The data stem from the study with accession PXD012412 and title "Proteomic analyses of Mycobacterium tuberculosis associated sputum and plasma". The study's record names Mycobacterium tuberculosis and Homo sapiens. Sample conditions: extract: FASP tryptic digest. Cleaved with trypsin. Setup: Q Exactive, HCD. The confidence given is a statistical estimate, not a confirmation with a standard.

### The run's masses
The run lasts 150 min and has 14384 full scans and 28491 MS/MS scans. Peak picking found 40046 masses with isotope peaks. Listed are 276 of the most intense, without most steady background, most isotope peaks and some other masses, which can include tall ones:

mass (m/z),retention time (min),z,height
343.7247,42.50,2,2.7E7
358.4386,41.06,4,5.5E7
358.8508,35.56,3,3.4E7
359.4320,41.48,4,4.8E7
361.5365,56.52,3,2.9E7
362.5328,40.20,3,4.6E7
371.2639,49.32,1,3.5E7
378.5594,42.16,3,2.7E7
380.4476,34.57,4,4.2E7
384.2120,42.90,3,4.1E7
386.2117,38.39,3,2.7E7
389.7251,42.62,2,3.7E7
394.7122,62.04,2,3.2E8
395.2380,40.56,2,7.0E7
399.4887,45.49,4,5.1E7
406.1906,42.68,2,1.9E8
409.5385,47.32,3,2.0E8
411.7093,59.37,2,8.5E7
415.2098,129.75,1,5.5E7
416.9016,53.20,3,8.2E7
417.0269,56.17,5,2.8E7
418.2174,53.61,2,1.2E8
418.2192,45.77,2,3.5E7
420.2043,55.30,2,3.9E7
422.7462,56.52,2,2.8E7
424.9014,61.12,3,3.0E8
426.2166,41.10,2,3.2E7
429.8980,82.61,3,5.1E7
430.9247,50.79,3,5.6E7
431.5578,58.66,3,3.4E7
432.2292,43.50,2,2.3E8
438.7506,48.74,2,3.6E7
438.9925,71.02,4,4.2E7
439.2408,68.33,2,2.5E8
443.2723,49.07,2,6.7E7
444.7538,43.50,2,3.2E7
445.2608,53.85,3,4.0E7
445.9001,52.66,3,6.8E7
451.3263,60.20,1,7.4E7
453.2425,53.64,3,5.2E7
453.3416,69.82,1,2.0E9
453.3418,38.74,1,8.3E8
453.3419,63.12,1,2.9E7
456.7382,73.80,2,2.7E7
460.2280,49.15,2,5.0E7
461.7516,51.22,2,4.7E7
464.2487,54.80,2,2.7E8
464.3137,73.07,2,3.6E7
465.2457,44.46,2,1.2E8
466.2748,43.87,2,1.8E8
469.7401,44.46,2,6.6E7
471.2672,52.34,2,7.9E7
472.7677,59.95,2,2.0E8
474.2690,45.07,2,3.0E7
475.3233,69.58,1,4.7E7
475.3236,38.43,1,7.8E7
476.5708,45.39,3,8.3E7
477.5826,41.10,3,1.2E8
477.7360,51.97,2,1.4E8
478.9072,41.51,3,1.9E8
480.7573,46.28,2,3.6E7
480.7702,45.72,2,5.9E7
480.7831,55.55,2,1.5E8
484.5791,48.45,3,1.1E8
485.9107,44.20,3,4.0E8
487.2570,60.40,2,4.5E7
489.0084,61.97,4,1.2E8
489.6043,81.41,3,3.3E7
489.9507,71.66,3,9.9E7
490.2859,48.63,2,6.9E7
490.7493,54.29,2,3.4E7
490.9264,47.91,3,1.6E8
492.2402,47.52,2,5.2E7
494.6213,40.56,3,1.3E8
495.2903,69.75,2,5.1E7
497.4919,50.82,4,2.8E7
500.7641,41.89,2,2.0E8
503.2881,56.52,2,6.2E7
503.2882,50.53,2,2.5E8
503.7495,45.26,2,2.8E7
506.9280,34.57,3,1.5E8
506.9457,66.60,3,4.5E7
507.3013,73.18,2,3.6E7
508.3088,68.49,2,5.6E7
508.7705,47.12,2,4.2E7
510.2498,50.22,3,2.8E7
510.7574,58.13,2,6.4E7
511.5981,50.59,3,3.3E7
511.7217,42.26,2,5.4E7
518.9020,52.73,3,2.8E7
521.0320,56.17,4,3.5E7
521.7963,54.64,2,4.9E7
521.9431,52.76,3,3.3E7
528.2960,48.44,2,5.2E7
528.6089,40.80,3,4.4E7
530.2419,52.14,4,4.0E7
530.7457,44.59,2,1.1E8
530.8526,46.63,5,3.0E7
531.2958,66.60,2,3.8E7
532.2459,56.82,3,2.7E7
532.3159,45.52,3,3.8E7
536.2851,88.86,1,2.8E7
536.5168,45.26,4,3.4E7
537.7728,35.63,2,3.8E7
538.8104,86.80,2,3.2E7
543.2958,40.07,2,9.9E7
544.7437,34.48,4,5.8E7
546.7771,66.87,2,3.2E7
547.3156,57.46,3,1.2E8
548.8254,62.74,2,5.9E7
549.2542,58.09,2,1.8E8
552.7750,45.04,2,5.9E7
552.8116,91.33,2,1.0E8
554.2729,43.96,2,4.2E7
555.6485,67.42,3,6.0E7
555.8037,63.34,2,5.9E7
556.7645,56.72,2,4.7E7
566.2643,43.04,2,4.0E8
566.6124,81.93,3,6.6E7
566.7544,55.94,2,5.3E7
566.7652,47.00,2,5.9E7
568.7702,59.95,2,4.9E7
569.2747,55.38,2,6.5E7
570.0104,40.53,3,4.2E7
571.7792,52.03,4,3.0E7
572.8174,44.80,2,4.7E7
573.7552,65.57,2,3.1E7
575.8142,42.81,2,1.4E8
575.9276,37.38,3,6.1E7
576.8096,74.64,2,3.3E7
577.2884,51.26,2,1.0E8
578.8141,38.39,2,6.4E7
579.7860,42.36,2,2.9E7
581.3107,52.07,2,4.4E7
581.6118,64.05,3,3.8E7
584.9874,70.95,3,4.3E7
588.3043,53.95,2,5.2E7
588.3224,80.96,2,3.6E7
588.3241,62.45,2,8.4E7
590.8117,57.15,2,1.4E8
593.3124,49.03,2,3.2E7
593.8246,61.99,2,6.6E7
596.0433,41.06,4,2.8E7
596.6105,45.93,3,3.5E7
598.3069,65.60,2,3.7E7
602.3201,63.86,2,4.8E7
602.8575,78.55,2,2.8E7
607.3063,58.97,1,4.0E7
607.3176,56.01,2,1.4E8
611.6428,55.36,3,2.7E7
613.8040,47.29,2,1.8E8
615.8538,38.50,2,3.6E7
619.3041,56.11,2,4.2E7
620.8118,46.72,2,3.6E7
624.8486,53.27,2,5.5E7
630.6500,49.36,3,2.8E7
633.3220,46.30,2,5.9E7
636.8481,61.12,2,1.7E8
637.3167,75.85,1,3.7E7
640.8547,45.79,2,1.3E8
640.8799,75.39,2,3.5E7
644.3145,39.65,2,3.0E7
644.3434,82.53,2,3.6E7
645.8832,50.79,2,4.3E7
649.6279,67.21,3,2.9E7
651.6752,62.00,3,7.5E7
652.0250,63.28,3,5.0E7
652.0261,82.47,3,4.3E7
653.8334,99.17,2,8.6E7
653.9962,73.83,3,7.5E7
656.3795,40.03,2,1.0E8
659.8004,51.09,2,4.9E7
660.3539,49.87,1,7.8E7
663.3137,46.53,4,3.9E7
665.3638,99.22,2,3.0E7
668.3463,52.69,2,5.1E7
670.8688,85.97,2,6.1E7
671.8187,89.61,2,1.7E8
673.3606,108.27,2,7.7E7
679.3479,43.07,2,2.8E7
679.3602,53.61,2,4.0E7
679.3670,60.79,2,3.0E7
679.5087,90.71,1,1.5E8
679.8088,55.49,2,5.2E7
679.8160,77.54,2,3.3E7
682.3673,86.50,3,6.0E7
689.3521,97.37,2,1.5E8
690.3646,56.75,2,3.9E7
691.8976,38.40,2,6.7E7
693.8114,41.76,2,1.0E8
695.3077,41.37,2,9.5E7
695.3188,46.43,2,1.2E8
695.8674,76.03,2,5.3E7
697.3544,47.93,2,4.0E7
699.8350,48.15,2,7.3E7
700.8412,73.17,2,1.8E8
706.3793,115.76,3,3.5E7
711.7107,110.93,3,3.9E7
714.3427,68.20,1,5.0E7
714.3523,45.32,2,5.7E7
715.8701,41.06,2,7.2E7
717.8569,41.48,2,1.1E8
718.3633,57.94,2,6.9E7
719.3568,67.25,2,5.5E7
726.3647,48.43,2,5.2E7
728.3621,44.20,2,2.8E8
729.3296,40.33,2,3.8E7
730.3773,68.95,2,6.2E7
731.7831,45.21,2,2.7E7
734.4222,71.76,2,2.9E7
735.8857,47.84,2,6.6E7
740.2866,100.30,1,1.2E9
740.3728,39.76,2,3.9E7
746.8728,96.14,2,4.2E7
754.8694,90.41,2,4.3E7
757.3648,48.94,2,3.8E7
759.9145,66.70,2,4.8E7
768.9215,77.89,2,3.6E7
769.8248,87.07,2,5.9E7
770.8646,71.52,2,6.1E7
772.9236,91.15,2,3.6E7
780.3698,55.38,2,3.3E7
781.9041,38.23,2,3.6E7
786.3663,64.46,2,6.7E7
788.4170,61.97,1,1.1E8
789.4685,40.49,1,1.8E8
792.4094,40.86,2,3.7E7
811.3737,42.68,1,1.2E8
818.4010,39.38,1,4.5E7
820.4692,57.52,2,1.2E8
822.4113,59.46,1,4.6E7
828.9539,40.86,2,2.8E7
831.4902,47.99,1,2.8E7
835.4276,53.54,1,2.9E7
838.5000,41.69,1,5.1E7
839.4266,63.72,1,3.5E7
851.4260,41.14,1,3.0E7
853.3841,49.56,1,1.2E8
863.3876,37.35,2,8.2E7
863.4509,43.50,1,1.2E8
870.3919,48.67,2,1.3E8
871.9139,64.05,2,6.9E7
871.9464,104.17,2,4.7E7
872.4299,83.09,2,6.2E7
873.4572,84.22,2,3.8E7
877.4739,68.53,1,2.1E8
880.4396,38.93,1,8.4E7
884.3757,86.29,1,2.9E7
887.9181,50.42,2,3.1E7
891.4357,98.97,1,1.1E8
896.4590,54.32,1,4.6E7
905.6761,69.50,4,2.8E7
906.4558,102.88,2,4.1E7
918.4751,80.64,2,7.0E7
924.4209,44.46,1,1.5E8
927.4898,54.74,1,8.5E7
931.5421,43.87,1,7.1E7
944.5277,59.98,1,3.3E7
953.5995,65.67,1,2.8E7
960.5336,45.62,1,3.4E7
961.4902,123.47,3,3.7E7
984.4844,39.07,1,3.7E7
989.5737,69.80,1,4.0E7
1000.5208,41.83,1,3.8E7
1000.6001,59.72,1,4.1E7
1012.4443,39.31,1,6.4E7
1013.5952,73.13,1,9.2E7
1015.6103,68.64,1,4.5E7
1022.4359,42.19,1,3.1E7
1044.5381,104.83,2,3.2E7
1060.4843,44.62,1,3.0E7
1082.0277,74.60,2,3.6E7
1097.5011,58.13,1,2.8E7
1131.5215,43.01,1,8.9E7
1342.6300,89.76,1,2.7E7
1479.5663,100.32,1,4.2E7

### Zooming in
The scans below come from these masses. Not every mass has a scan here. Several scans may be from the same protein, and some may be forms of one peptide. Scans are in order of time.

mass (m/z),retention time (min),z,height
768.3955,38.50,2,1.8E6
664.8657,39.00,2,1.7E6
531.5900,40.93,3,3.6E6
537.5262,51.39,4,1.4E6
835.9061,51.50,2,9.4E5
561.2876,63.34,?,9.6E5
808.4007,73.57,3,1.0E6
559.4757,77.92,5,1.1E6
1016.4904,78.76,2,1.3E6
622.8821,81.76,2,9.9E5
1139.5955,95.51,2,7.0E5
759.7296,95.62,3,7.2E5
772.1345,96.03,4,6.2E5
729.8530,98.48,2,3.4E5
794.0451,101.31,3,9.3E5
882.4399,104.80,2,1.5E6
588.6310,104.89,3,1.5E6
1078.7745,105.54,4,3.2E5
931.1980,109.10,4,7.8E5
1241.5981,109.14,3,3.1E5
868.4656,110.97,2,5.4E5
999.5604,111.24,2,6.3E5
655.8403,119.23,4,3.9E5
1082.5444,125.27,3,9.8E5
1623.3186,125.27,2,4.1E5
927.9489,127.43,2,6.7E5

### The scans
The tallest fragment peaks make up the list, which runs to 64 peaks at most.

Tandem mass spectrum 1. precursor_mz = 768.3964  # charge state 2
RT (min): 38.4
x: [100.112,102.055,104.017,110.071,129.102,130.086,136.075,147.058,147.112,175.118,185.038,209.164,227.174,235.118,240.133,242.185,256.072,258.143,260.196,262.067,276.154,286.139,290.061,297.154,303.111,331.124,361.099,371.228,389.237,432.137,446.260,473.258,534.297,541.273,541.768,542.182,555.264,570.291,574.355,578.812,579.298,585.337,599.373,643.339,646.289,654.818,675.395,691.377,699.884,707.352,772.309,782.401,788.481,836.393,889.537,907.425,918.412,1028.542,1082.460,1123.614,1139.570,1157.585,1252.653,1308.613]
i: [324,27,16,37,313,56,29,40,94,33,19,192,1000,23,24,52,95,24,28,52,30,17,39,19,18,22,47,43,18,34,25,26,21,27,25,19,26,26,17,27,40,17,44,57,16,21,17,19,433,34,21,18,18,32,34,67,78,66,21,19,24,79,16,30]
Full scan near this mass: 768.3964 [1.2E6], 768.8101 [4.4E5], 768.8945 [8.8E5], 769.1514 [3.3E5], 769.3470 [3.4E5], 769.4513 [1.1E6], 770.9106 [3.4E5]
What each peak is:
147.112	y1
260.196	y2
389.237	y3
446.260	y4
574.355	y5
675.395	y6
788.481	y7
889.537	y8
331.124	b4
129.102	y1-H2O
130.086	y1-NH3
242.185	y2-H2O
371.228	y3-H2O
102.055	E immonium
Peptide call: GSEGSTQTLTKGELK
Confidence in the match: high
Protein: Protein S100-P (S100P, P25815)

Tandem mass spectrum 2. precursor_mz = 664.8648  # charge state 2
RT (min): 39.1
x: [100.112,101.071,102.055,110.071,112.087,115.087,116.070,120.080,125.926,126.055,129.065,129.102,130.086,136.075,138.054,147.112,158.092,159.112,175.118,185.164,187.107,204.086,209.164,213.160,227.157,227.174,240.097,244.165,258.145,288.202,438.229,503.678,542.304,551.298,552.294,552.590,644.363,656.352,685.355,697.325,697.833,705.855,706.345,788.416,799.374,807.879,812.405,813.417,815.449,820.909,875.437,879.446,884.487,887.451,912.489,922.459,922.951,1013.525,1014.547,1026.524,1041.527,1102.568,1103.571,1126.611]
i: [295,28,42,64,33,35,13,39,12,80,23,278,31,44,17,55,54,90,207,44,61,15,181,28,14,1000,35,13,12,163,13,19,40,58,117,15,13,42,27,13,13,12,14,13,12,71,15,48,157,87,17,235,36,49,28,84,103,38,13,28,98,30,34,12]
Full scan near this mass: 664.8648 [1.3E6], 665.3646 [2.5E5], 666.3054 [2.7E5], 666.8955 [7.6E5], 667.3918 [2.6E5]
What each peak is:
175.118	y1
288.202	y2
644.363	y5
887.451	y7
187.107	b2
685.355	b6
813.417	b7
912.489	b8
1041.527	b9
158.092	y1-NH3
1026.524	y8-NH3
159.112	a2
884.487	a8
1013.525	a9
656.352	precursor-NH3 2+
101.071	Q immonium
102.055	E immonium
112.087	R-NH3 immonium
Peptide call: SVVRNEQVEIR
Confidence in the match: very high
Protein: Complement C3 (C3, P01024)

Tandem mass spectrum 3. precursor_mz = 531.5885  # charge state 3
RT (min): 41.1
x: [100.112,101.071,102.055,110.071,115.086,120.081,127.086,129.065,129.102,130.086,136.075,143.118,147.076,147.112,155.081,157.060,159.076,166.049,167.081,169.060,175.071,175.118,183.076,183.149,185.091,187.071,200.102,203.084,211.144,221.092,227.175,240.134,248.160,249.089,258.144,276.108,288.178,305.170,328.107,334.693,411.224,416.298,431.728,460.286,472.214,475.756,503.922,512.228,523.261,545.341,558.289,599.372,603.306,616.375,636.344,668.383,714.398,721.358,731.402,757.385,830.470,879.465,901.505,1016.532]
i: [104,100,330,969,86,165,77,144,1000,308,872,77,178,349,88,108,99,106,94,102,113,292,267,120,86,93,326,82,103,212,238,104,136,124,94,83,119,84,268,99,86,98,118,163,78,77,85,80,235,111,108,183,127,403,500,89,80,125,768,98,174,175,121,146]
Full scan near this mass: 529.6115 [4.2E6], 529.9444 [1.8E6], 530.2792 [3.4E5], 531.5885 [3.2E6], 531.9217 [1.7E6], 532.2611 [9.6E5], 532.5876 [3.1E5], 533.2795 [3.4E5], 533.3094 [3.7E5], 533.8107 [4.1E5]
What each peak is:
147.112	y1
416.298	y3
545.341	y4
616.375	y5
731.402	y6
830.470	y7
901.505	y8
1016.532	y9
200.102	b2
129.102	y1-H2O
130.086	y1-NH3
183.076	b2-NH3
472.214	internal DAER
101.071	Q immonium
102.055	E immonium
Peptide call: AQM(ox)TEDAVDAERLK
Confidence in the match: very high
Protein: Complement C3 (C3, P01024)

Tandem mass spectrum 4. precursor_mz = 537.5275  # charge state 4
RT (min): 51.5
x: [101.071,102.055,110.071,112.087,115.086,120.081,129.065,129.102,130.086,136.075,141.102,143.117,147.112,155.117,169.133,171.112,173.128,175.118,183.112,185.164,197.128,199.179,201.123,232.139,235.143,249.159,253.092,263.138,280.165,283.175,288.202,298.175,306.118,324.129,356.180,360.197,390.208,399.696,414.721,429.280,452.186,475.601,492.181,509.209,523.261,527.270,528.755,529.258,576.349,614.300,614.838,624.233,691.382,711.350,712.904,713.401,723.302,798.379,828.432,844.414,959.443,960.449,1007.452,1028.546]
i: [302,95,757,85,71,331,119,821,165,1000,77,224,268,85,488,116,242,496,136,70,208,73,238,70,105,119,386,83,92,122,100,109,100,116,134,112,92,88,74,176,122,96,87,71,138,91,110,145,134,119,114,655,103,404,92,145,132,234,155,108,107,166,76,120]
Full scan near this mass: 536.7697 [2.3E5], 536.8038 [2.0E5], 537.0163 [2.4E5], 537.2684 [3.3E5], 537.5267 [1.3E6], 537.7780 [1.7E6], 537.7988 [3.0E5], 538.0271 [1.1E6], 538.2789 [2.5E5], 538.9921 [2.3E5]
What each peak is:
147.112	y1
429.280	y4
576.349	y5
828.432	y7
414.721	y7 2+
1028.546	y9
614.838	y11 2+
475.601	y13 3+
253.092	b2
324.129	b3
452.186	b4
509.209	b5
624.233	b6
723.302	b7
129.102	y1-H2O
130.086	y1-NH3
280.165	y5-NH3 2+
306.118	b3-H2O
492.181	b5-NH3
283.175	internal PGK
298.175	internal PVT
101.071	Q immonium
110.071	H immonium
120.081	F immonium
Peptide call: HDAQGDVPVTVTVHDFPGKK
Confidence in the match: very high
Protein: Complement C3 (C3, P01024)

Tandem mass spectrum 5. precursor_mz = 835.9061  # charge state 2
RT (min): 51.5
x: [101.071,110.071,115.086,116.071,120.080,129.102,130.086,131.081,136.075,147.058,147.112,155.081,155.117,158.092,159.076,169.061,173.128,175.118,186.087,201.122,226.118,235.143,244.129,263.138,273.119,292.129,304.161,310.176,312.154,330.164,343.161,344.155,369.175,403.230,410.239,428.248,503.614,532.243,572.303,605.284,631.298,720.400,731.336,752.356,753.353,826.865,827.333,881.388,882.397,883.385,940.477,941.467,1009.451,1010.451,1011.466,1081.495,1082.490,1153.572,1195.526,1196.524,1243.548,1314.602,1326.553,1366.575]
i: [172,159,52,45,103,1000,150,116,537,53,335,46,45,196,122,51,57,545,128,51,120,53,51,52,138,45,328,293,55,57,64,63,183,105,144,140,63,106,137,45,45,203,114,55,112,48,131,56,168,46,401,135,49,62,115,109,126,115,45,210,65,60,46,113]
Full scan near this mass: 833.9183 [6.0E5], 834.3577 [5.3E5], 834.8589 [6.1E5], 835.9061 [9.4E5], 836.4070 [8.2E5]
What each peak is:
147.112	y1
310.176	y2
572.303	y4
940.477	y8
1243.548	y10
1314.602	y11
428.248	b4
731.336	b6
129.102	y1-H2O
130.086	y1-NH3
410.239	b4-H2O
1081.495	b10-H2O
1082.490	b10-NH3
201.122	a2
369.175	internal PGVD
136.075	Y immonium
Peptide call: LDKAC(pam)EPGVDYVYK
Confidence in the match: low
Protein: Complement C3 (C3, P01024), if the peptide is right

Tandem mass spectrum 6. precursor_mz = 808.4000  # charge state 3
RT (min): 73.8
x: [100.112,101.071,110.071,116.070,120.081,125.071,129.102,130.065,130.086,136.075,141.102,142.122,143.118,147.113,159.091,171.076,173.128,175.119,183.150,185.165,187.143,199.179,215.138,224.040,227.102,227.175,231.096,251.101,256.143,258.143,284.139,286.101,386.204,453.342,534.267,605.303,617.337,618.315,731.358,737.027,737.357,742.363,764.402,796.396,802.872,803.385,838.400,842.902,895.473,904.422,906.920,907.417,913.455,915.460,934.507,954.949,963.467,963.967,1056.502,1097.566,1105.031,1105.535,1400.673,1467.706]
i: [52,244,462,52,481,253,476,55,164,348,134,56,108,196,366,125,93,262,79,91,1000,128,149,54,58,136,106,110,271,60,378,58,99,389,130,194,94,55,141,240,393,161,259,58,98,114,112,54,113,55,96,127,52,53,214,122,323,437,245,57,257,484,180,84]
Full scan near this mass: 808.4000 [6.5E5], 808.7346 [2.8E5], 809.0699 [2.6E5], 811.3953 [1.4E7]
What each peak is:
147.113	y1
534.267	y4
605.303	y5
742.363	y6
906.920	y15 2+
963.467	y16 2+
1056.502	y17 2+
1105.031	y18 2+
737.027	y18 3+
215.138	b2
129.102	y1-H2O
130.086	y1-NH3
258.143	y2-NH3
386.204	y3-NH3
954.949	y16-NH3 2+
187.143	a2
101.071	Q immonium
110.071	H immonium
159.091	W immonium
737.357	y18 3+ isotope
907.417	y15 2+ isotope
963.967	y16 2+ isotope
1105.535	y18 2+ isotope
Peptide call: TIPWLENRVPENTMHAMQQK
Confidence in the match: high
Protein: Alpha-actinin-1 (ACTN1, P12814)

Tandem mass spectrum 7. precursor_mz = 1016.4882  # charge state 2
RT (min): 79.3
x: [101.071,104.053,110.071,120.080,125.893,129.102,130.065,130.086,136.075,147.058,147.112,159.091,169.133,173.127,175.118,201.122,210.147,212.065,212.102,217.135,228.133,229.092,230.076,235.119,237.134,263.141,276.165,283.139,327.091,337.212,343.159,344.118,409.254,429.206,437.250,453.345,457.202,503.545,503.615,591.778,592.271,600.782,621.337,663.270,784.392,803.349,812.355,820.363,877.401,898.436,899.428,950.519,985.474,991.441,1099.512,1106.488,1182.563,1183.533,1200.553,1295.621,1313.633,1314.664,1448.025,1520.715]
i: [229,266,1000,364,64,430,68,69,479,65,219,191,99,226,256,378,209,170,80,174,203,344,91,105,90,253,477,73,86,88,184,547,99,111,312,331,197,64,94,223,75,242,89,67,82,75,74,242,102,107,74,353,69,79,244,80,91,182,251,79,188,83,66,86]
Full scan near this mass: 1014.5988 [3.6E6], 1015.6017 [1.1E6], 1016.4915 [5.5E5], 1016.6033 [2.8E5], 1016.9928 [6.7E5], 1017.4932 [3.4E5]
What each peak is:
263.141	y2
201.122	b2
437.250	b4
621.337	b6
784.392	b7
898.436	b8
985.474	b9
1099.512	b10
1200.553	b11
600.782	b11 2+
1313.633	b12
1182.563	b11-H2O
1183.533	b11-NH3
591.778	b11-H2O 2+
592.271	b11-NH3 2+
1295.621	b12-H2O
820.363	b15-NH3 2+
173.127	a2
409.254	a4
228.133	internal LN
229.092	internal NN
230.076	internal ND
235.119	internal HP
237.134	internal VH
343.159	internal NDI
344.118	internal NND
457.202	internal LNND
663.270	internal PSYNSN
104.053	M immonium
110.071	H immonium
136.075	Y immonium
Peptide call: SIVHPSYNSNTLNNDIML
Confidence in the match: very high
Protein: Serine protease 1 (PRSS1, P00760, Bos taurus), a common contaminant

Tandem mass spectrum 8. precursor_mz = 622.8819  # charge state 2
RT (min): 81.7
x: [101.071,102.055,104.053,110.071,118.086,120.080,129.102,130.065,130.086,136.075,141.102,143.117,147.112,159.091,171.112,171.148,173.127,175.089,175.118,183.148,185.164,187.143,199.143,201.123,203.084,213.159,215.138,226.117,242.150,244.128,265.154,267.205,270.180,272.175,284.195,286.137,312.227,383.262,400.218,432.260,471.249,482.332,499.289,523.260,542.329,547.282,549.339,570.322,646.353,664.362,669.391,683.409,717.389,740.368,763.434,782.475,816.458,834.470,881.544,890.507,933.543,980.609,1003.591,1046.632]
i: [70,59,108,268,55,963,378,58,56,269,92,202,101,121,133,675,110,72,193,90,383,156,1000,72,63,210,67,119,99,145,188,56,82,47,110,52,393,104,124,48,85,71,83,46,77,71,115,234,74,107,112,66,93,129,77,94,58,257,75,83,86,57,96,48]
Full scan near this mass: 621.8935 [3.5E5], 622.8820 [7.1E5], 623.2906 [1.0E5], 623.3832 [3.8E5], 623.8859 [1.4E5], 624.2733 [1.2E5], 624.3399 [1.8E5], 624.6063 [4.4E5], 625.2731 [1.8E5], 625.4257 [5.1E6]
What each peak is:
118.086	y1
265.154	y2
549.339	y5
664.362	y6
763.434	y7
834.470	y8
933.543	y9
1046.632	y10
199.143	b2
312.227	b3
482.332	b5
881.544	b9
980.609	b10
646.353	y6-H2O
816.458	y8-H2O
171.148	a2
143.117	internal VA-CO
171.112	internal VA
185.164	internal VL-CO
213.159	internal VL
244.128	internal DK
270.180	internal VAV
284.195	internal LVA
286.137	internal AVD
383.262	internal VLVA
400.218	internal VDKG
432.260	internal KGVF
120.080	F immonium
Peptide call: VVLVAVDKGVFV
Confidence in the match: very high
Protein: Complement C3 (C3, P01024)

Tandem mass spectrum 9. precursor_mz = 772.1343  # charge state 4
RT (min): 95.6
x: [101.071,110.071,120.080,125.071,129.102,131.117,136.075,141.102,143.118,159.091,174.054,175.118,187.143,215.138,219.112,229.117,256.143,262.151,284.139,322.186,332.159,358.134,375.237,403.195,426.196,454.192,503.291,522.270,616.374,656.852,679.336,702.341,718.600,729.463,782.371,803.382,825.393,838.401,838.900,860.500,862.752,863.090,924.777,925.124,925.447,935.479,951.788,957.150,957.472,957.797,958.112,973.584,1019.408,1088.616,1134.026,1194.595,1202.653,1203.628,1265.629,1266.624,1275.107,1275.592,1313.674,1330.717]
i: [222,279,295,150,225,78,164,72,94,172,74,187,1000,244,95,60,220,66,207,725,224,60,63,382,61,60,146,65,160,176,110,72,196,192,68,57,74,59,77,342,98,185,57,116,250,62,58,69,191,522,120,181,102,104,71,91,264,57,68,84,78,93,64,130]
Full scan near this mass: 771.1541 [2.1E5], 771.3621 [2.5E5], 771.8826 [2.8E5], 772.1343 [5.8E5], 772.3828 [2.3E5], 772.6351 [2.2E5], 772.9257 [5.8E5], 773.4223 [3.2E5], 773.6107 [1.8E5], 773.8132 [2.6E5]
What each peak is:
175.118	y1
322.186	y2
219.112	y3 2+
679.336	y5
935.479	y7
1194.595	y9
1265.629	y10
862.752	y21 3+
924.777	y22 3+
215.138	b2
187.143	a2
101.071	Q immonium
110.071	H immonium
120.080	F immonium
159.091	W immonium
863.090	y21 3+ isotope
1266.624	y10 isotope
Peptide call: TIPWLENRVPENTMHAMQQKLEDFR with an M+2 precursor
Confidence in the match: high
Protein: Alpha-actinin-1 (ACTN1, P12814)

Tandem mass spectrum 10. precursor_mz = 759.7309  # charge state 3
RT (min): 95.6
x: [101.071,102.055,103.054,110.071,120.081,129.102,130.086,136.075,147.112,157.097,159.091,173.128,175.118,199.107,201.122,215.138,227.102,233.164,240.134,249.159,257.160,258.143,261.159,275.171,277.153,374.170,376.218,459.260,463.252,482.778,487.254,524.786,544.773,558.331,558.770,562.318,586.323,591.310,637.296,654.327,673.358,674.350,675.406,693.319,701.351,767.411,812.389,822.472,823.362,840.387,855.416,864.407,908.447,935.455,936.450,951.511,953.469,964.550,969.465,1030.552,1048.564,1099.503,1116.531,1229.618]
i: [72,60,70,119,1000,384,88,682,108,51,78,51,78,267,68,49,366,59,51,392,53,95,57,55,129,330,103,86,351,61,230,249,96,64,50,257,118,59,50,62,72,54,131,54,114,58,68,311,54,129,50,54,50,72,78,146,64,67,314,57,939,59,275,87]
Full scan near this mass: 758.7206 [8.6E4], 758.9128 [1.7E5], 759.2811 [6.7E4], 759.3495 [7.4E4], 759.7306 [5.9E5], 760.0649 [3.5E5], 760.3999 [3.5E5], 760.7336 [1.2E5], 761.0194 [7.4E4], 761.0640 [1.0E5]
What each peak is:
147.112	y1
275.171	y2
376.218	y3
463.252	y4
562.318	y5
675.406	y6
822.472	y7
951.511	y8
1048.564	y9
524.786	y9 2+
277.153	b2
591.310	b5
855.416	b7
969.465	b8
1116.531	b9
558.770	b9 2+
1229.618	b10
129.102	y1-H2O
130.086	y1-NH3
257.160	y2-H2O
258.143	y2-NH3
1030.552	y9-H2O
674.350	b6-H2O
1099.503	b9-NH3
249.159	a2
199.107	internal PE-CO
227.102	internal PE
233.164	internal FL-CO
261.159	internal FL
374.170	internal PEF
487.254	internal FLPE
586.323	internal PEFLV
673.358	internal PEFLVS
101.071	Q immonium
102.055	E immonium
120.081	F immonium
136.075	Y immonium
Peptide call: LYGEKTYNFLPEFLVSTQK
Confidence in the match: very high
Protein: Leukocyte elastase inhibitor (SERPINB1, P30740)

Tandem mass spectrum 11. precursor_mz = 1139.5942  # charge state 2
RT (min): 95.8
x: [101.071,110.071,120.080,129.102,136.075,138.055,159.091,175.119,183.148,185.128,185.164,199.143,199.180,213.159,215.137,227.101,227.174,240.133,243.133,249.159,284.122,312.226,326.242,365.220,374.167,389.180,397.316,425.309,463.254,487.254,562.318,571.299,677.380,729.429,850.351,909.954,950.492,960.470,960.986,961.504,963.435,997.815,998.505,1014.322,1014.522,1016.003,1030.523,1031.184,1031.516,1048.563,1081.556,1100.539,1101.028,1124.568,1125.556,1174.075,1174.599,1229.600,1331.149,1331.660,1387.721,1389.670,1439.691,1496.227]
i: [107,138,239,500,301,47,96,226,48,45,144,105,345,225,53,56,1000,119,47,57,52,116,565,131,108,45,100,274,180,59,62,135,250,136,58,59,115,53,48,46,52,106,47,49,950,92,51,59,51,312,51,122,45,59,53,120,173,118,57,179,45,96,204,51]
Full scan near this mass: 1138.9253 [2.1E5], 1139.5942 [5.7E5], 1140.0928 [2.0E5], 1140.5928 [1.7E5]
What each peak is:
463.254	y4
562.318	y5
1048.563	y9
1229.600	b10
129.102	y1-H2O
249.159	a2
101.071	Q immonium
120.080	F immonium
136.075	Y immonium
Peptide call: LYGEKTYNFLPEFLVSTQK with an M+1 precursor
Confidence in the match: low
Protein: Leukocyte elastase inhibitor (SERPINB1, P30740), if the peptide is right

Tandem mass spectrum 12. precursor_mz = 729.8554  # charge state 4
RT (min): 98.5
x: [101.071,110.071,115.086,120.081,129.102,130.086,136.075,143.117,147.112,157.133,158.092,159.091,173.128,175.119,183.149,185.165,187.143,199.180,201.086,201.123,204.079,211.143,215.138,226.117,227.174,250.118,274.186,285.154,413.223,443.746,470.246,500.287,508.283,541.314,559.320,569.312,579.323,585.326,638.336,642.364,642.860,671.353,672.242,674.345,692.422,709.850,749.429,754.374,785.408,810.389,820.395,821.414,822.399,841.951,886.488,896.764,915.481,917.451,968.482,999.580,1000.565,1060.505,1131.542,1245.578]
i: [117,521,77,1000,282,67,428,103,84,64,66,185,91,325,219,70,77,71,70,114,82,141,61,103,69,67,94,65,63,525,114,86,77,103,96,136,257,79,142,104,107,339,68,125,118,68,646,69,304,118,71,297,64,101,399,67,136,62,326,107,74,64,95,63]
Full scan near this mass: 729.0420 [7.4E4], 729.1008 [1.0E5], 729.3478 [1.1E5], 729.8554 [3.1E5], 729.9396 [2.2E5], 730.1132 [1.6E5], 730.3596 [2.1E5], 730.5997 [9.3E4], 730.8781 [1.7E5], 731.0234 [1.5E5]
What each peak is: no ion series assigned
Peptide call: not identified

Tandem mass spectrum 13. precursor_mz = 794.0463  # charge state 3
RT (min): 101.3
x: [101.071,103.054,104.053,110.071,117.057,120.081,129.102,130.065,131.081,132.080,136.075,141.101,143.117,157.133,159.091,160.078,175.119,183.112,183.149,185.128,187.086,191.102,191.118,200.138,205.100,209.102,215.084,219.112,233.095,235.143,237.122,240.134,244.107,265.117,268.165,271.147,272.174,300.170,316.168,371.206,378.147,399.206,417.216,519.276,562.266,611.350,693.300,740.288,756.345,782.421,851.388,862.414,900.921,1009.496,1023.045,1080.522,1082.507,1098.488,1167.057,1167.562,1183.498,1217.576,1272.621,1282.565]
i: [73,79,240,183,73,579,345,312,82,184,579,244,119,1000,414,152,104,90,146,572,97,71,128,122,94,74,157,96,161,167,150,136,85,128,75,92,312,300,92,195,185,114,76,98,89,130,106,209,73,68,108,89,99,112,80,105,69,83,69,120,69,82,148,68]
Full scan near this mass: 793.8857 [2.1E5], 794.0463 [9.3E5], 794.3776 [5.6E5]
What each peak is:
191.102	y2
519.276	y5
862.414	y9
1009.496	y10
1080.522	y11
1217.576	y12
851.388	y16 2+
900.921	y17 2+
1098.488	y20 2+
185.128	b2
316.168	b3
417.216	b4
399.206	b4-H2O
562.266	b5-H2O
1282.565	b11-H2O
157.133	a2
191.118	internal AF-CO
200.138	internal KA
205.100	internal MT-CO
209.102	internal HA
215.084	internal MT-H2O
219.112	internal AF
233.095	internal MT
237.122	internal TY-CO
265.117	internal TY
101.071	Q immonium
104.053	M immonium
110.071	H immonium
120.081	F immonium
136.075	Y immonium
Peptide call: AIMTYVSSFYHAFSGAQKAETA
Confidence in the match: very high
Protein: Alpha-actinin-1 (ACTN1, P12814) (or a close relative)

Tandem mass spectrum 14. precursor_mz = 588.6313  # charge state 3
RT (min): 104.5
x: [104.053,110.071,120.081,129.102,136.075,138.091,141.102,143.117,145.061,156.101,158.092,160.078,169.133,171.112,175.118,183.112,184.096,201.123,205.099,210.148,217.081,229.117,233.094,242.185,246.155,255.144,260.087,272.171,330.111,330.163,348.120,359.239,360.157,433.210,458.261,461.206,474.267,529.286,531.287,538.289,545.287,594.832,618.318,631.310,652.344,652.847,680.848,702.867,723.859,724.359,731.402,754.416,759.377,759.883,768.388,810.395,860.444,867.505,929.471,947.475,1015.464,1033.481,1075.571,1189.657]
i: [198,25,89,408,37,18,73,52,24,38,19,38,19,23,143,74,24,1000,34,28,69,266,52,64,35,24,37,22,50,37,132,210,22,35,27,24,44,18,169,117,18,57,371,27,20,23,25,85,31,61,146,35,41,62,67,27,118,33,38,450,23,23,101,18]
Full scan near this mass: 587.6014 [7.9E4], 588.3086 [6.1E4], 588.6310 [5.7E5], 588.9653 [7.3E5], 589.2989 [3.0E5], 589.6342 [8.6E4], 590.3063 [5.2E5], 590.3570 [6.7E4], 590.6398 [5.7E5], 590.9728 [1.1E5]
What each peak is:
175.118	y1
246.155	y2
359.239	y3
474.267	y4
531.287	y5
618.318	y6
731.402	y7
860.444	y8
947.475	y9
1075.571	y10
538.289	y10 2+
594.832	y11 2+
652.344	y12 2+
702.867	y13 2+
768.388	y14 2+
229.117	b2
360.157	b3
461.206	b4
1033.481	b9
158.092	y1-NH3
929.471	y9-H2O
529.286	y10-H2O 2+
759.377	y14-H2O 2+
1015.464	b9-H2O
201.123	a2
433.210	a4
145.061	internal SG
205.099	internal MT-CO
217.081	internal TD
233.094	internal MT
242.185	internal LK
260.087	internal SGD
330.111	internal MTD-H2O
330.163	internal TDL
348.120	internal MTD
458.261	internal TDLK
104.053	M immonium
652.847	y12 2+ isotope
759.883	y14-H2O 2+ isotope
Peptide call: DLMTDLKSEISGDLAR
Confidence in the match: very high
Protein: Annexin A6 (ANXA6, P08133)

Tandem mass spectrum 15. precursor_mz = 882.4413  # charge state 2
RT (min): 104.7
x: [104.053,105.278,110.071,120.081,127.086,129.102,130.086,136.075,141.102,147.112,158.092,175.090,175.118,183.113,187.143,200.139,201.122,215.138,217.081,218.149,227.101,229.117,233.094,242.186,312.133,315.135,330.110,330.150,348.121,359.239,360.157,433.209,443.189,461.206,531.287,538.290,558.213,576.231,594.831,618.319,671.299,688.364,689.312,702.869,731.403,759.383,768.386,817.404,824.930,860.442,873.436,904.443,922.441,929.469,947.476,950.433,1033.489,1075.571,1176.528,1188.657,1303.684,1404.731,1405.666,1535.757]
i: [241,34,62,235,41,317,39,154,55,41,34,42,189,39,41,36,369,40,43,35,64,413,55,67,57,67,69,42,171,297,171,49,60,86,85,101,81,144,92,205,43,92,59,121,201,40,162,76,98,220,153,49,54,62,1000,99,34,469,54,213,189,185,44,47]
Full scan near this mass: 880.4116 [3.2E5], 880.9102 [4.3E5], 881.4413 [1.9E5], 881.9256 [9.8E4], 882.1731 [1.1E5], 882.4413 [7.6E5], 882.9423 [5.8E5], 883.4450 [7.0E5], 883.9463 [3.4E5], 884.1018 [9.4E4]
Same neutral mass as scan 14, in a different charge state and at about the same time. Recurring here: that scan's y7, y8, y9, y10, y10 2+, y11 2+, y13 2+ and y14 2+.
What each peak is:
175.118	y1
359.239	y3
531.287	y5
618.319	y6
731.403	y7
860.442	y8
947.476	y9
1075.571	y10
538.290	y10 2+
1188.657	y11
594.831	y11 2+
1303.684	y12
1404.731	y13
702.869	y13 2+
1535.757	y14
768.386	y14 2+
824.930	y15 2+
229.117	b2
360.157	b3
461.206	b4
576.231	b5
689.312	b6
817.404	b7
904.443	b8
1033.489	b9
158.092	y1-NH3
929.469	y9-H2O
759.383	y14-H2O 2+
443.189	b4-H2O
671.299	b6-H2O
201.122	a2
433.209	a4
873.436	precursor-H2O 2+
217.081	internal TD
233.094	internal MT
242.186	internal LK
330.110	internal MTD-H2O
348.121	internal MTD
104.053	M immonium
Peptide call: DLMTDLKSEISGDLAR
Confidence in the match: very high
Protein: Annexin A6 (ANXA6, P08133)

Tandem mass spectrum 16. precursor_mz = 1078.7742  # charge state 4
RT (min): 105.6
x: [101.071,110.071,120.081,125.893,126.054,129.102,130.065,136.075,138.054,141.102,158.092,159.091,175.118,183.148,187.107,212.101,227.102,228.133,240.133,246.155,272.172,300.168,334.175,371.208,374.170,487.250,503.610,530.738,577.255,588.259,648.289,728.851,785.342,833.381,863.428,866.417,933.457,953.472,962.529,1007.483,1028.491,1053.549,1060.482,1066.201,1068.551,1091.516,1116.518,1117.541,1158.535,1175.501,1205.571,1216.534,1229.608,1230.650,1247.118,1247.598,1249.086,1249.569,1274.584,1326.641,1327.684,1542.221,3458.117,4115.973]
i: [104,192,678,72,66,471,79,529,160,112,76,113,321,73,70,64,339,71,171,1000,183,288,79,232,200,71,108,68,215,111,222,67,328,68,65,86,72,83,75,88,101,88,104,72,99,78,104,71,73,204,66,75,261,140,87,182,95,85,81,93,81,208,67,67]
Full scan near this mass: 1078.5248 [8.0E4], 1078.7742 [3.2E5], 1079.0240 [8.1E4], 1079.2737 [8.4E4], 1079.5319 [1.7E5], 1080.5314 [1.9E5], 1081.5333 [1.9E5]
What each peak is:
175.118	y1
246.155	y2
577.255	y5
648.289	y6
785.342	y7
1060.482	y9
530.738	y9 2+
1175.501	y10
588.259	y10 2+
1274.584	y11
866.417	y16 2+
1205.571	y22 2+
1249.086	y23 2+
1326.641	y35 3+
334.175	b3
1116.518	b9
1229.608	b10
158.092	y1-NH3
187.107	internal VS
227.102	internal PE
374.170	internal PEF
487.250	internal FLPE
101.071	Q immonium
110.071	H immonium
120.081	F immonium
136.075	Y immonium
Peptide call: LYGEKTYNFLPEFLVSTQKTYGADLASVDFQHASEDAR with an M+1 precursor
Confidence in the match: moderate
Not ruled out: LYGEKTYNFLPEFLVSTQ(deam)KTYGADLASVDFQHASEDAR - very low
The 1 Da shift has two readings: isotope or deamidation.
Protein: Leukocyte elastase inhibitor (SERPINB1, P30740)

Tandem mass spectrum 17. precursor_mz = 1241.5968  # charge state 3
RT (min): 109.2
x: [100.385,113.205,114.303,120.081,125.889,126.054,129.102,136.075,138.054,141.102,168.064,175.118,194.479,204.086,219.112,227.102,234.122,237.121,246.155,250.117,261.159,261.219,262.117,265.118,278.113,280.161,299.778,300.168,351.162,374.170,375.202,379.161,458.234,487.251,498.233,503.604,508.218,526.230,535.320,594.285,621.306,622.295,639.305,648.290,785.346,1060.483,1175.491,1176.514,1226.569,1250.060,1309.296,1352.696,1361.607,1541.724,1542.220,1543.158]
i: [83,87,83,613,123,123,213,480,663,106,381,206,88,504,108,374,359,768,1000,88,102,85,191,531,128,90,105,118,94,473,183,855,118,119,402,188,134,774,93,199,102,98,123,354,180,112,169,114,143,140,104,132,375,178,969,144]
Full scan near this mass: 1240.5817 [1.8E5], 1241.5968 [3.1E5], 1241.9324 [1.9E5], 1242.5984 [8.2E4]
What each peak is:
175.118	y1
246.155	y2
648.290	y6
785.346	y7
1060.483	y9
1175.491	y10
1361.607	y12
1541.724	y28 2+
265.118	b2
379.161	b3
526.230	b4
639.305	b5
508.218	b4-H2O
621.306	b5-H2O
622.295	b5-NH3
237.121	a2
351.162	a3
498.233	a4
227.102	internal PE
234.122	internal NF-CO
250.117	internal YN-CO
261.159	internal FL
262.117	internal NF
278.113	internal YN
374.170	internal PEF
375.202	internal NFL
487.251	internal FLPE
120.081	F immonium
136.075	Y immonium
1542.220	y28 2+ isotope
Peptide call: TYNFLPEFLVSTQKTYGADLASVDFQHASEDAR with an M+2 precursor
Confidence in the match: high
Protein: Leukocyte elastase inhibitor (SERPINB1, P30740)

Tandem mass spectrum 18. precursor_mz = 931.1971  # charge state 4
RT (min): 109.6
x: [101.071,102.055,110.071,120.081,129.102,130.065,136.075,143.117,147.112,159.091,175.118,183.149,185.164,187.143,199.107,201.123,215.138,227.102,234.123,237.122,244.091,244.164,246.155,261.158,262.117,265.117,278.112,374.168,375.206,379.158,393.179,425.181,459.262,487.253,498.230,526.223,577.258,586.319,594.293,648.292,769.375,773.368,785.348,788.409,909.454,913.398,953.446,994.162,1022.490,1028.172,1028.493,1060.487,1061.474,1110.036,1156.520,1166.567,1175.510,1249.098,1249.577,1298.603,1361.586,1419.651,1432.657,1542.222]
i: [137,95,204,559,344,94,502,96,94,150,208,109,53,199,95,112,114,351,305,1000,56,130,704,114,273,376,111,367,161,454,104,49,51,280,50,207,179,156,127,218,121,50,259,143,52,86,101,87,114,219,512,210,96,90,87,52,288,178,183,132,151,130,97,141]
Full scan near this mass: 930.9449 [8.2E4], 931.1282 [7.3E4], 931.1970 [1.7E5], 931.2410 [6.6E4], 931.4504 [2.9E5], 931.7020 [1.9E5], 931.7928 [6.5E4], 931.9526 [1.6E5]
What each peak is:
175.118	y1
246.155	y2
577.258	y5
648.292	y6
785.348	y7
393.179	y7 2+
913.398	y8
1060.487	y9
1175.510	y10
1361.586	y12
1432.657	y13
773.368	y14 2+
1249.098	y23 2+
1298.603	y24 2+
1028.172	y28 3+
265.117	b2
379.158	b3
526.223	b4
1022.490	b18-NH3 2+
237.122	a2
498.230	a4
199.107	internal PE-CO
227.102	internal PE
234.123	internal NF-CO
244.091	internal GAD
261.158	internal FL
262.117	internal NF
278.112	internal YN
374.168	internal PEF
425.181	internal YNF
487.253	internal FLPE
586.319	internal PEFLV
101.071	Q immonium
102.055	E immonium
110.071	H immonium
120.081	F immonium
136.075	Y immonium
Peptide call: TYNFLPEFLVSTQKTYGADLASVDFQHASEDAR with an M+1 precursor
Confidence in the match: high
Protein: Leukocyte elastase inhibitor (SERPINB1, P30740)

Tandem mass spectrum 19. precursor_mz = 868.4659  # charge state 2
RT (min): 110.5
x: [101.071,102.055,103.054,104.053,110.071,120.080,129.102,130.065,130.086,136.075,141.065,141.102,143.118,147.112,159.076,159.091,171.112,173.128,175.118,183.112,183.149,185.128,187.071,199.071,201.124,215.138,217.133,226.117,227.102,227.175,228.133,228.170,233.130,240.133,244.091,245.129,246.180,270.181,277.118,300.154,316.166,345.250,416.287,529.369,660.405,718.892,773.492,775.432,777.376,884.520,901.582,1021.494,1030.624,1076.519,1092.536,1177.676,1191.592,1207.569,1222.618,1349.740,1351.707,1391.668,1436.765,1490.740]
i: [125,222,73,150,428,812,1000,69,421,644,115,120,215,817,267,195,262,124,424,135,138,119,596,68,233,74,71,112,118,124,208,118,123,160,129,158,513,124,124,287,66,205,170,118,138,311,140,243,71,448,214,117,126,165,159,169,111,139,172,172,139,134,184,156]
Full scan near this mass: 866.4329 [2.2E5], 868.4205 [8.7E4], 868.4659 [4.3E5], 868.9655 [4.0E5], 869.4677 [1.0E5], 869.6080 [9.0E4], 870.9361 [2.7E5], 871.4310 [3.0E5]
What each peak is:
147.112	y1
246.180	y2
345.250	y3
416.287	y4
529.369	y5
660.405	y6
773.492	y7
901.582	y8
1030.624	y9
1177.676	y10
1349.740	y12
1436.765	y13
718.892	y13 2+
775.432	y14 2+
187.071	b2
300.154	b3
1076.519	b10
1207.569	b11
1391.668	b13
1490.740	b14
129.102	y1-H2O
130.086	y1-NH3
228.170	y2-H2O
159.076	a2
143.118	internal AV-CO
171.112	internal AV
173.128	internal LS-CO
183.112	internal LS-H2O
185.128	internal LA
201.124	internal LS
217.133	internal LM-CO
245.129	internal LM
270.181	internal AVV
277.118	internal FE
316.166	internal MLA
102.055	E immonium
104.053	M immonium
120.080	F immonium
Peptide call: GELSGDFEKLMLAVVK
Confidence in the match: very high
Protein: Annexin A6 (ANXA6, P08133)

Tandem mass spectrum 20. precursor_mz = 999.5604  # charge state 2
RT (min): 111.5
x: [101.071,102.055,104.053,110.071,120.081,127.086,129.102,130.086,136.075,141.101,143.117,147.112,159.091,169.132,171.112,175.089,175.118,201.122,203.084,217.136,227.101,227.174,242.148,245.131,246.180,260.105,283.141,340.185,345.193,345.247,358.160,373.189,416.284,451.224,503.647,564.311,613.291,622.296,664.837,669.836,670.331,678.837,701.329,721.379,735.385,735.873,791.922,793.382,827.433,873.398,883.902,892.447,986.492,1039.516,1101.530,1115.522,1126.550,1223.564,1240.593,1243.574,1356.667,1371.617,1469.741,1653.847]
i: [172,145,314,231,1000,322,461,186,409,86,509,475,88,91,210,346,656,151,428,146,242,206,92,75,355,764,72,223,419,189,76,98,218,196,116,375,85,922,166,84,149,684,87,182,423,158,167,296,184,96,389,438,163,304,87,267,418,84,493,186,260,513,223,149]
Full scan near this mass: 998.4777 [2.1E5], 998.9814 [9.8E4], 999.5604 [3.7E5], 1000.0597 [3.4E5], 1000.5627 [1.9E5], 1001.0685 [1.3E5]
What each peak is:
147.112	y1
246.180	y2
345.247	y3
416.284	y4
873.398	b8
986.492	b9
1115.522	b10
1243.574	b11
622.296	b11 2+
1356.667	b12
678.837	b12 2+
1469.741	b13
735.385	b13 2+
791.922	b14 2+
1653.847	b15
827.433	b15 2+
129.102	y1-H2O
130.086	y1-NH3
613.291	b11-H2O 2+
669.836	b12-H2O 2+
670.331	b12-NH3 2+
201.122	a2
101.071	Q immonium
102.055	E immonium
Peptide call: IDRETSGNLEQLLLAVVK
Confidence in the match: very high
Protein: Annexin A5 (ANXA5, P08758)

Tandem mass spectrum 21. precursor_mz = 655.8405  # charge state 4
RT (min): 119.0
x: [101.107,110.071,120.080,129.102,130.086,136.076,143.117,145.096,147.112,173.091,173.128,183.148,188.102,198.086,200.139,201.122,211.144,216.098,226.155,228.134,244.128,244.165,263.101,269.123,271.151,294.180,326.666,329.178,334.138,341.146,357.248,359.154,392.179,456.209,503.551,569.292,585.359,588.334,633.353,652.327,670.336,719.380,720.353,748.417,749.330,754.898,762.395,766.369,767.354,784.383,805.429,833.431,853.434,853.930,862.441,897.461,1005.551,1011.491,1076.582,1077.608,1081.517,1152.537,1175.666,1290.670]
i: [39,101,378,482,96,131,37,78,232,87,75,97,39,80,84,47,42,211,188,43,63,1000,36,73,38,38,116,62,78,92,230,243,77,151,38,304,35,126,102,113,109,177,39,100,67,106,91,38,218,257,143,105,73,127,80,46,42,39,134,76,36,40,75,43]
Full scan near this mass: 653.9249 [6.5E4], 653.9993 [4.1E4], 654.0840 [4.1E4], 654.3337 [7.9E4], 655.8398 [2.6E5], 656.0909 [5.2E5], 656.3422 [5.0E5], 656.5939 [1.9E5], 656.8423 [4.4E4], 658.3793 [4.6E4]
What each peak is:
147.112	y1
244.165	y2
357.248	y3
585.359	y5
748.417	y6
1005.551	y8
1076.582	y9
1175.666	y10
588.334	y10 2+
1290.670	y11
719.380	y12 2+
754.898	y13 2+
805.429	y14 2+
862.441	y15 2+
244.128	b2
359.154	b3
456.209	b4
569.292	b5
670.336	b6
784.383	b7
897.461	b8
1011.491	b9
129.102	y1-H2O
130.086	y1-NH3
226.155	y2-H2O
853.434	y15-H2O 2+
853.930	y15-NH3 2+
341.146	b3-H2O
652.327	b6-H2O
326.666	b6-H2O 2+
766.369	b7-H2O
767.354	b7-NH3
101.107	a1
145.096	internal TA-CO
173.091	internal TA
183.148	internal PL-CO
188.102	internal TN-CO
198.086	internal TN-H2O
200.139	internal NL-CO
211.144	internal PL
216.098	internal TN
228.134	internal NL
263.101	internal FD
329.178	internal LTN
334.138	internal AFD
392.179	internal YLD
120.080	F immonium
136.076	Y immonium
Peptide call: KDDPLTNLNTAFDVAEKYLDIPK
Confidence in the match: very high
Protein: Alpha-actinin-1 (ACTN1, P12814)

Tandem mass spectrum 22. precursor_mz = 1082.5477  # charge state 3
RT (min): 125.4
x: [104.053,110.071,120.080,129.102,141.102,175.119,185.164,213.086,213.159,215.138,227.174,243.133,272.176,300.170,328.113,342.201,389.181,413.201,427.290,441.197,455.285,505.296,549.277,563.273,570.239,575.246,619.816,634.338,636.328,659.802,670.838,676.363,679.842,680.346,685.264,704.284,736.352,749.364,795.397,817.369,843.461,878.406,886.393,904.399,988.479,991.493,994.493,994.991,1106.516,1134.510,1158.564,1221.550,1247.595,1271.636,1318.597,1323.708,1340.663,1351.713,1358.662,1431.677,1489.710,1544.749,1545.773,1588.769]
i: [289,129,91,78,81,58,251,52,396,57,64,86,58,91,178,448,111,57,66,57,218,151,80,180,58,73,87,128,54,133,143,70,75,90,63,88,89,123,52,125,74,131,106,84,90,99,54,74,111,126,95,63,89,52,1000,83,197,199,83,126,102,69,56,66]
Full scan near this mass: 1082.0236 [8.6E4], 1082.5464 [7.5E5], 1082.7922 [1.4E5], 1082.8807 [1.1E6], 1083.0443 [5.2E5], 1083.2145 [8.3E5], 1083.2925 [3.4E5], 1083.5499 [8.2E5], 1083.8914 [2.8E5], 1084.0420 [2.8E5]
What each peak is:
505.296	y5
634.338	y6
749.364	y7
878.406	y8
991.493	y9
1106.516	y10
1221.550	y11
1318.597	y12
659.802	y12 2+
1431.677	y13
1544.749	y14
213.159	b2
342.201	b3
455.285	b4
843.461	b7
1158.564	b10
1271.636	b11
1489.710	b13
129.102	y1-H2O
1340.663	b12-H2O
185.164	a2
427.290	a4
213.086	internal PD
215.138	internal LE-CO
227.174	internal IL
243.133	internal LE
328.113	internal PDD
389.181	internal PYQ
441.197	internal LPDD
570.239	internal PDDIE
575.246	internal PYQGE
685.264	internal PDDIED
704.284	internal PYQGEE
104.053	M immonium
Peptide call: VLELPYQGEELSMVILLPDDIEDESTGLK
Confidence in the match: very high
Protein: Leukocyte elastase inhibitor (SERPINB1, P30740)

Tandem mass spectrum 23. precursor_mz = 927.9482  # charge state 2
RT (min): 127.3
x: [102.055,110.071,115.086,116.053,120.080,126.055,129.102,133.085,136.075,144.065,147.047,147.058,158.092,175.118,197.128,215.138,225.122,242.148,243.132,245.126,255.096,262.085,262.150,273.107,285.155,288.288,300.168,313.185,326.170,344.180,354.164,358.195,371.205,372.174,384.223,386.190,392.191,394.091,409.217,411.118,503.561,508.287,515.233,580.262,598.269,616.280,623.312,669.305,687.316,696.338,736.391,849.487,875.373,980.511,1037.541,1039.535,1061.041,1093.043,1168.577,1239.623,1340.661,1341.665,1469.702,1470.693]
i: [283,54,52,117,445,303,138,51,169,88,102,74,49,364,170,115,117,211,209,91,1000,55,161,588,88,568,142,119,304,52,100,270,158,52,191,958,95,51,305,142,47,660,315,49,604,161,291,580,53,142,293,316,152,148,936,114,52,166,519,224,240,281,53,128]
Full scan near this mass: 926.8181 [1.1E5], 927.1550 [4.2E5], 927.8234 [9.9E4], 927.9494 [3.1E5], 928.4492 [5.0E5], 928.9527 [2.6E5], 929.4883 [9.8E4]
What each peak is:
175.118	y1
262.150	y2
409.217	y3
508.287	y4
623.312	y5
736.391	y6
849.487	y7
980.511	y8
1037.541	y9
1168.577	y10
1239.623	y11
1340.661	y12
1469.702	y13
144.065	b1
273.107	b2
386.190	b3
515.233	b4
616.280	b5
687.316	b6
875.373	b8
158.092	y1-NH3
245.126	y2-NH3
392.191	y3-NH3
255.096	b2-H2O
598.269	b5-H2O
669.305	b6-H2O
358.195	a3
215.138	internal EL-CO
225.122	internal EL-H2O
243.132	internal EL
326.170	internal LET-H2O
344.180	internal LET
354.164	internal ELE-H2O
372.174	internal ELE
102.055	E immonium
120.080	F immonium
1341.665	y12 isotope
Peptide call: (ac)-TELETAMGMIIDVFSR
Confidence in the match: very high
Protein: Protein S100-P (S100P, P25815)

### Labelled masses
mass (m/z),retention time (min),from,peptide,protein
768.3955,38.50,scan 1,GSEGSTQTLTKGELK,S100P
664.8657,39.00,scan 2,SVVRNEQVEIR,C3
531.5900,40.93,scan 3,AQM(ox)TEDAVDAERLK,C3
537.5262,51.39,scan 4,HDAQGDVPVTVTVHDFPGKK,C3
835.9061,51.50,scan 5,LDKAC(pam)EPGVDYVYK (only a guess),"C3, if the peptide is right"
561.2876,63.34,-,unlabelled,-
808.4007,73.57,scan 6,TIPWLENRVPENTMHAMQQK,ACTN1
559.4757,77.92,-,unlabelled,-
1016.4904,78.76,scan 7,SIVHPSYNSNTLNNDIML,"PRSS1 of Bos taurus, a contaminant"
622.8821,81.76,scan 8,VVLVAVDKGVFV,C3
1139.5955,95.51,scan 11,LYGEKTYNFLPEFLVSTQK with an M+1 precursor (uncertain),"SERPINB1, if the peptide is right"
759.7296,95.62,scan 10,LYGEKTYNFLPEFLVSTQK,SERPINB1
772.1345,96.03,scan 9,TIPWLENRVPENTMHAMQQKLEDFR with an M+2 precursor,ACTN1
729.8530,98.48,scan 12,unlabelled,-
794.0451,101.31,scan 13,AIMTYVSSFYHAFSGAQKAETA,ACTN1 (or a close relative)
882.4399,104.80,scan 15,DLMTDLKSEISGDLAR,ANXA6
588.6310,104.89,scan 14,DLMTDLKSEISGDLAR,ANXA6
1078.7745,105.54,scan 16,LYGEKTYNFLPEFLVSTQKTYGADLASVDFQHASEDAR with an M+1 precursor (uncertain),SERPINB1
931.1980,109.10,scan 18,TYNFLPEFLVSTQKTYGADLASVDFQHASEDAR with an M+1 precursor,SERPINB1
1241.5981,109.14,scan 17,TYNFLPEFLVSTQKTYGADLASVDFQHASEDAR with an M+2 precursor,SERPINB1
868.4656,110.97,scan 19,GELSGDFEKLMLAVVK,ANXA6
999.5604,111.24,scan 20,IDRETSGNLEQLLLAVVK,ANXA5
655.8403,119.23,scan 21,KDDPLTNLNTAFDVAEKYLDIPK,ACTN1
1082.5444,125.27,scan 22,VLELPYQGEELSMVILLPDDIEDESTGLK,SERPINB1
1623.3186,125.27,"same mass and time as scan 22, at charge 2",VLELPYQGEELSMVILLPDDIEDESTGLK,SERPINB1
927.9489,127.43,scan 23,(ac)-TELETAMGMIIDVFSR,S100P

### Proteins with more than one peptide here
- Scans 1 and 23: 2 peptides of Protein S100-P (S100P, P25815). These scans cover residues 2-17 and 20-34 of its 95 residues.
- Scans 2, 3, 4 and 8: 4 peptides of Complement C3 (C3, P01024). These scans cover residues 47-66, 593-604, 838-848 and 988-1001 of its 1663 residues. Scan 5 may belong here too.
- Scans 6, 9, 13 and 21: 4 peptides of Alpha-actinin-1 (ACTN1, P12814). These scans cover residues 198-220, 237-258 and 293-317 of its 892 residues. 1 of the peptides could also come from a close relative.
- Scans 10, 16, 17, 18 and 22: 4 peptides of Leukocyte elastase inhibitor (SERPINB1, P30740). These scans cover residues 92-129 and 216-244 of its 379 residues. Scan 11 may belong here too.
- Scans 14, 15 and 19: 2 peptides of Annexin A6 (ANXA6, P08133). These scans cover residues 232-247 and 412-427 of its 673 residues.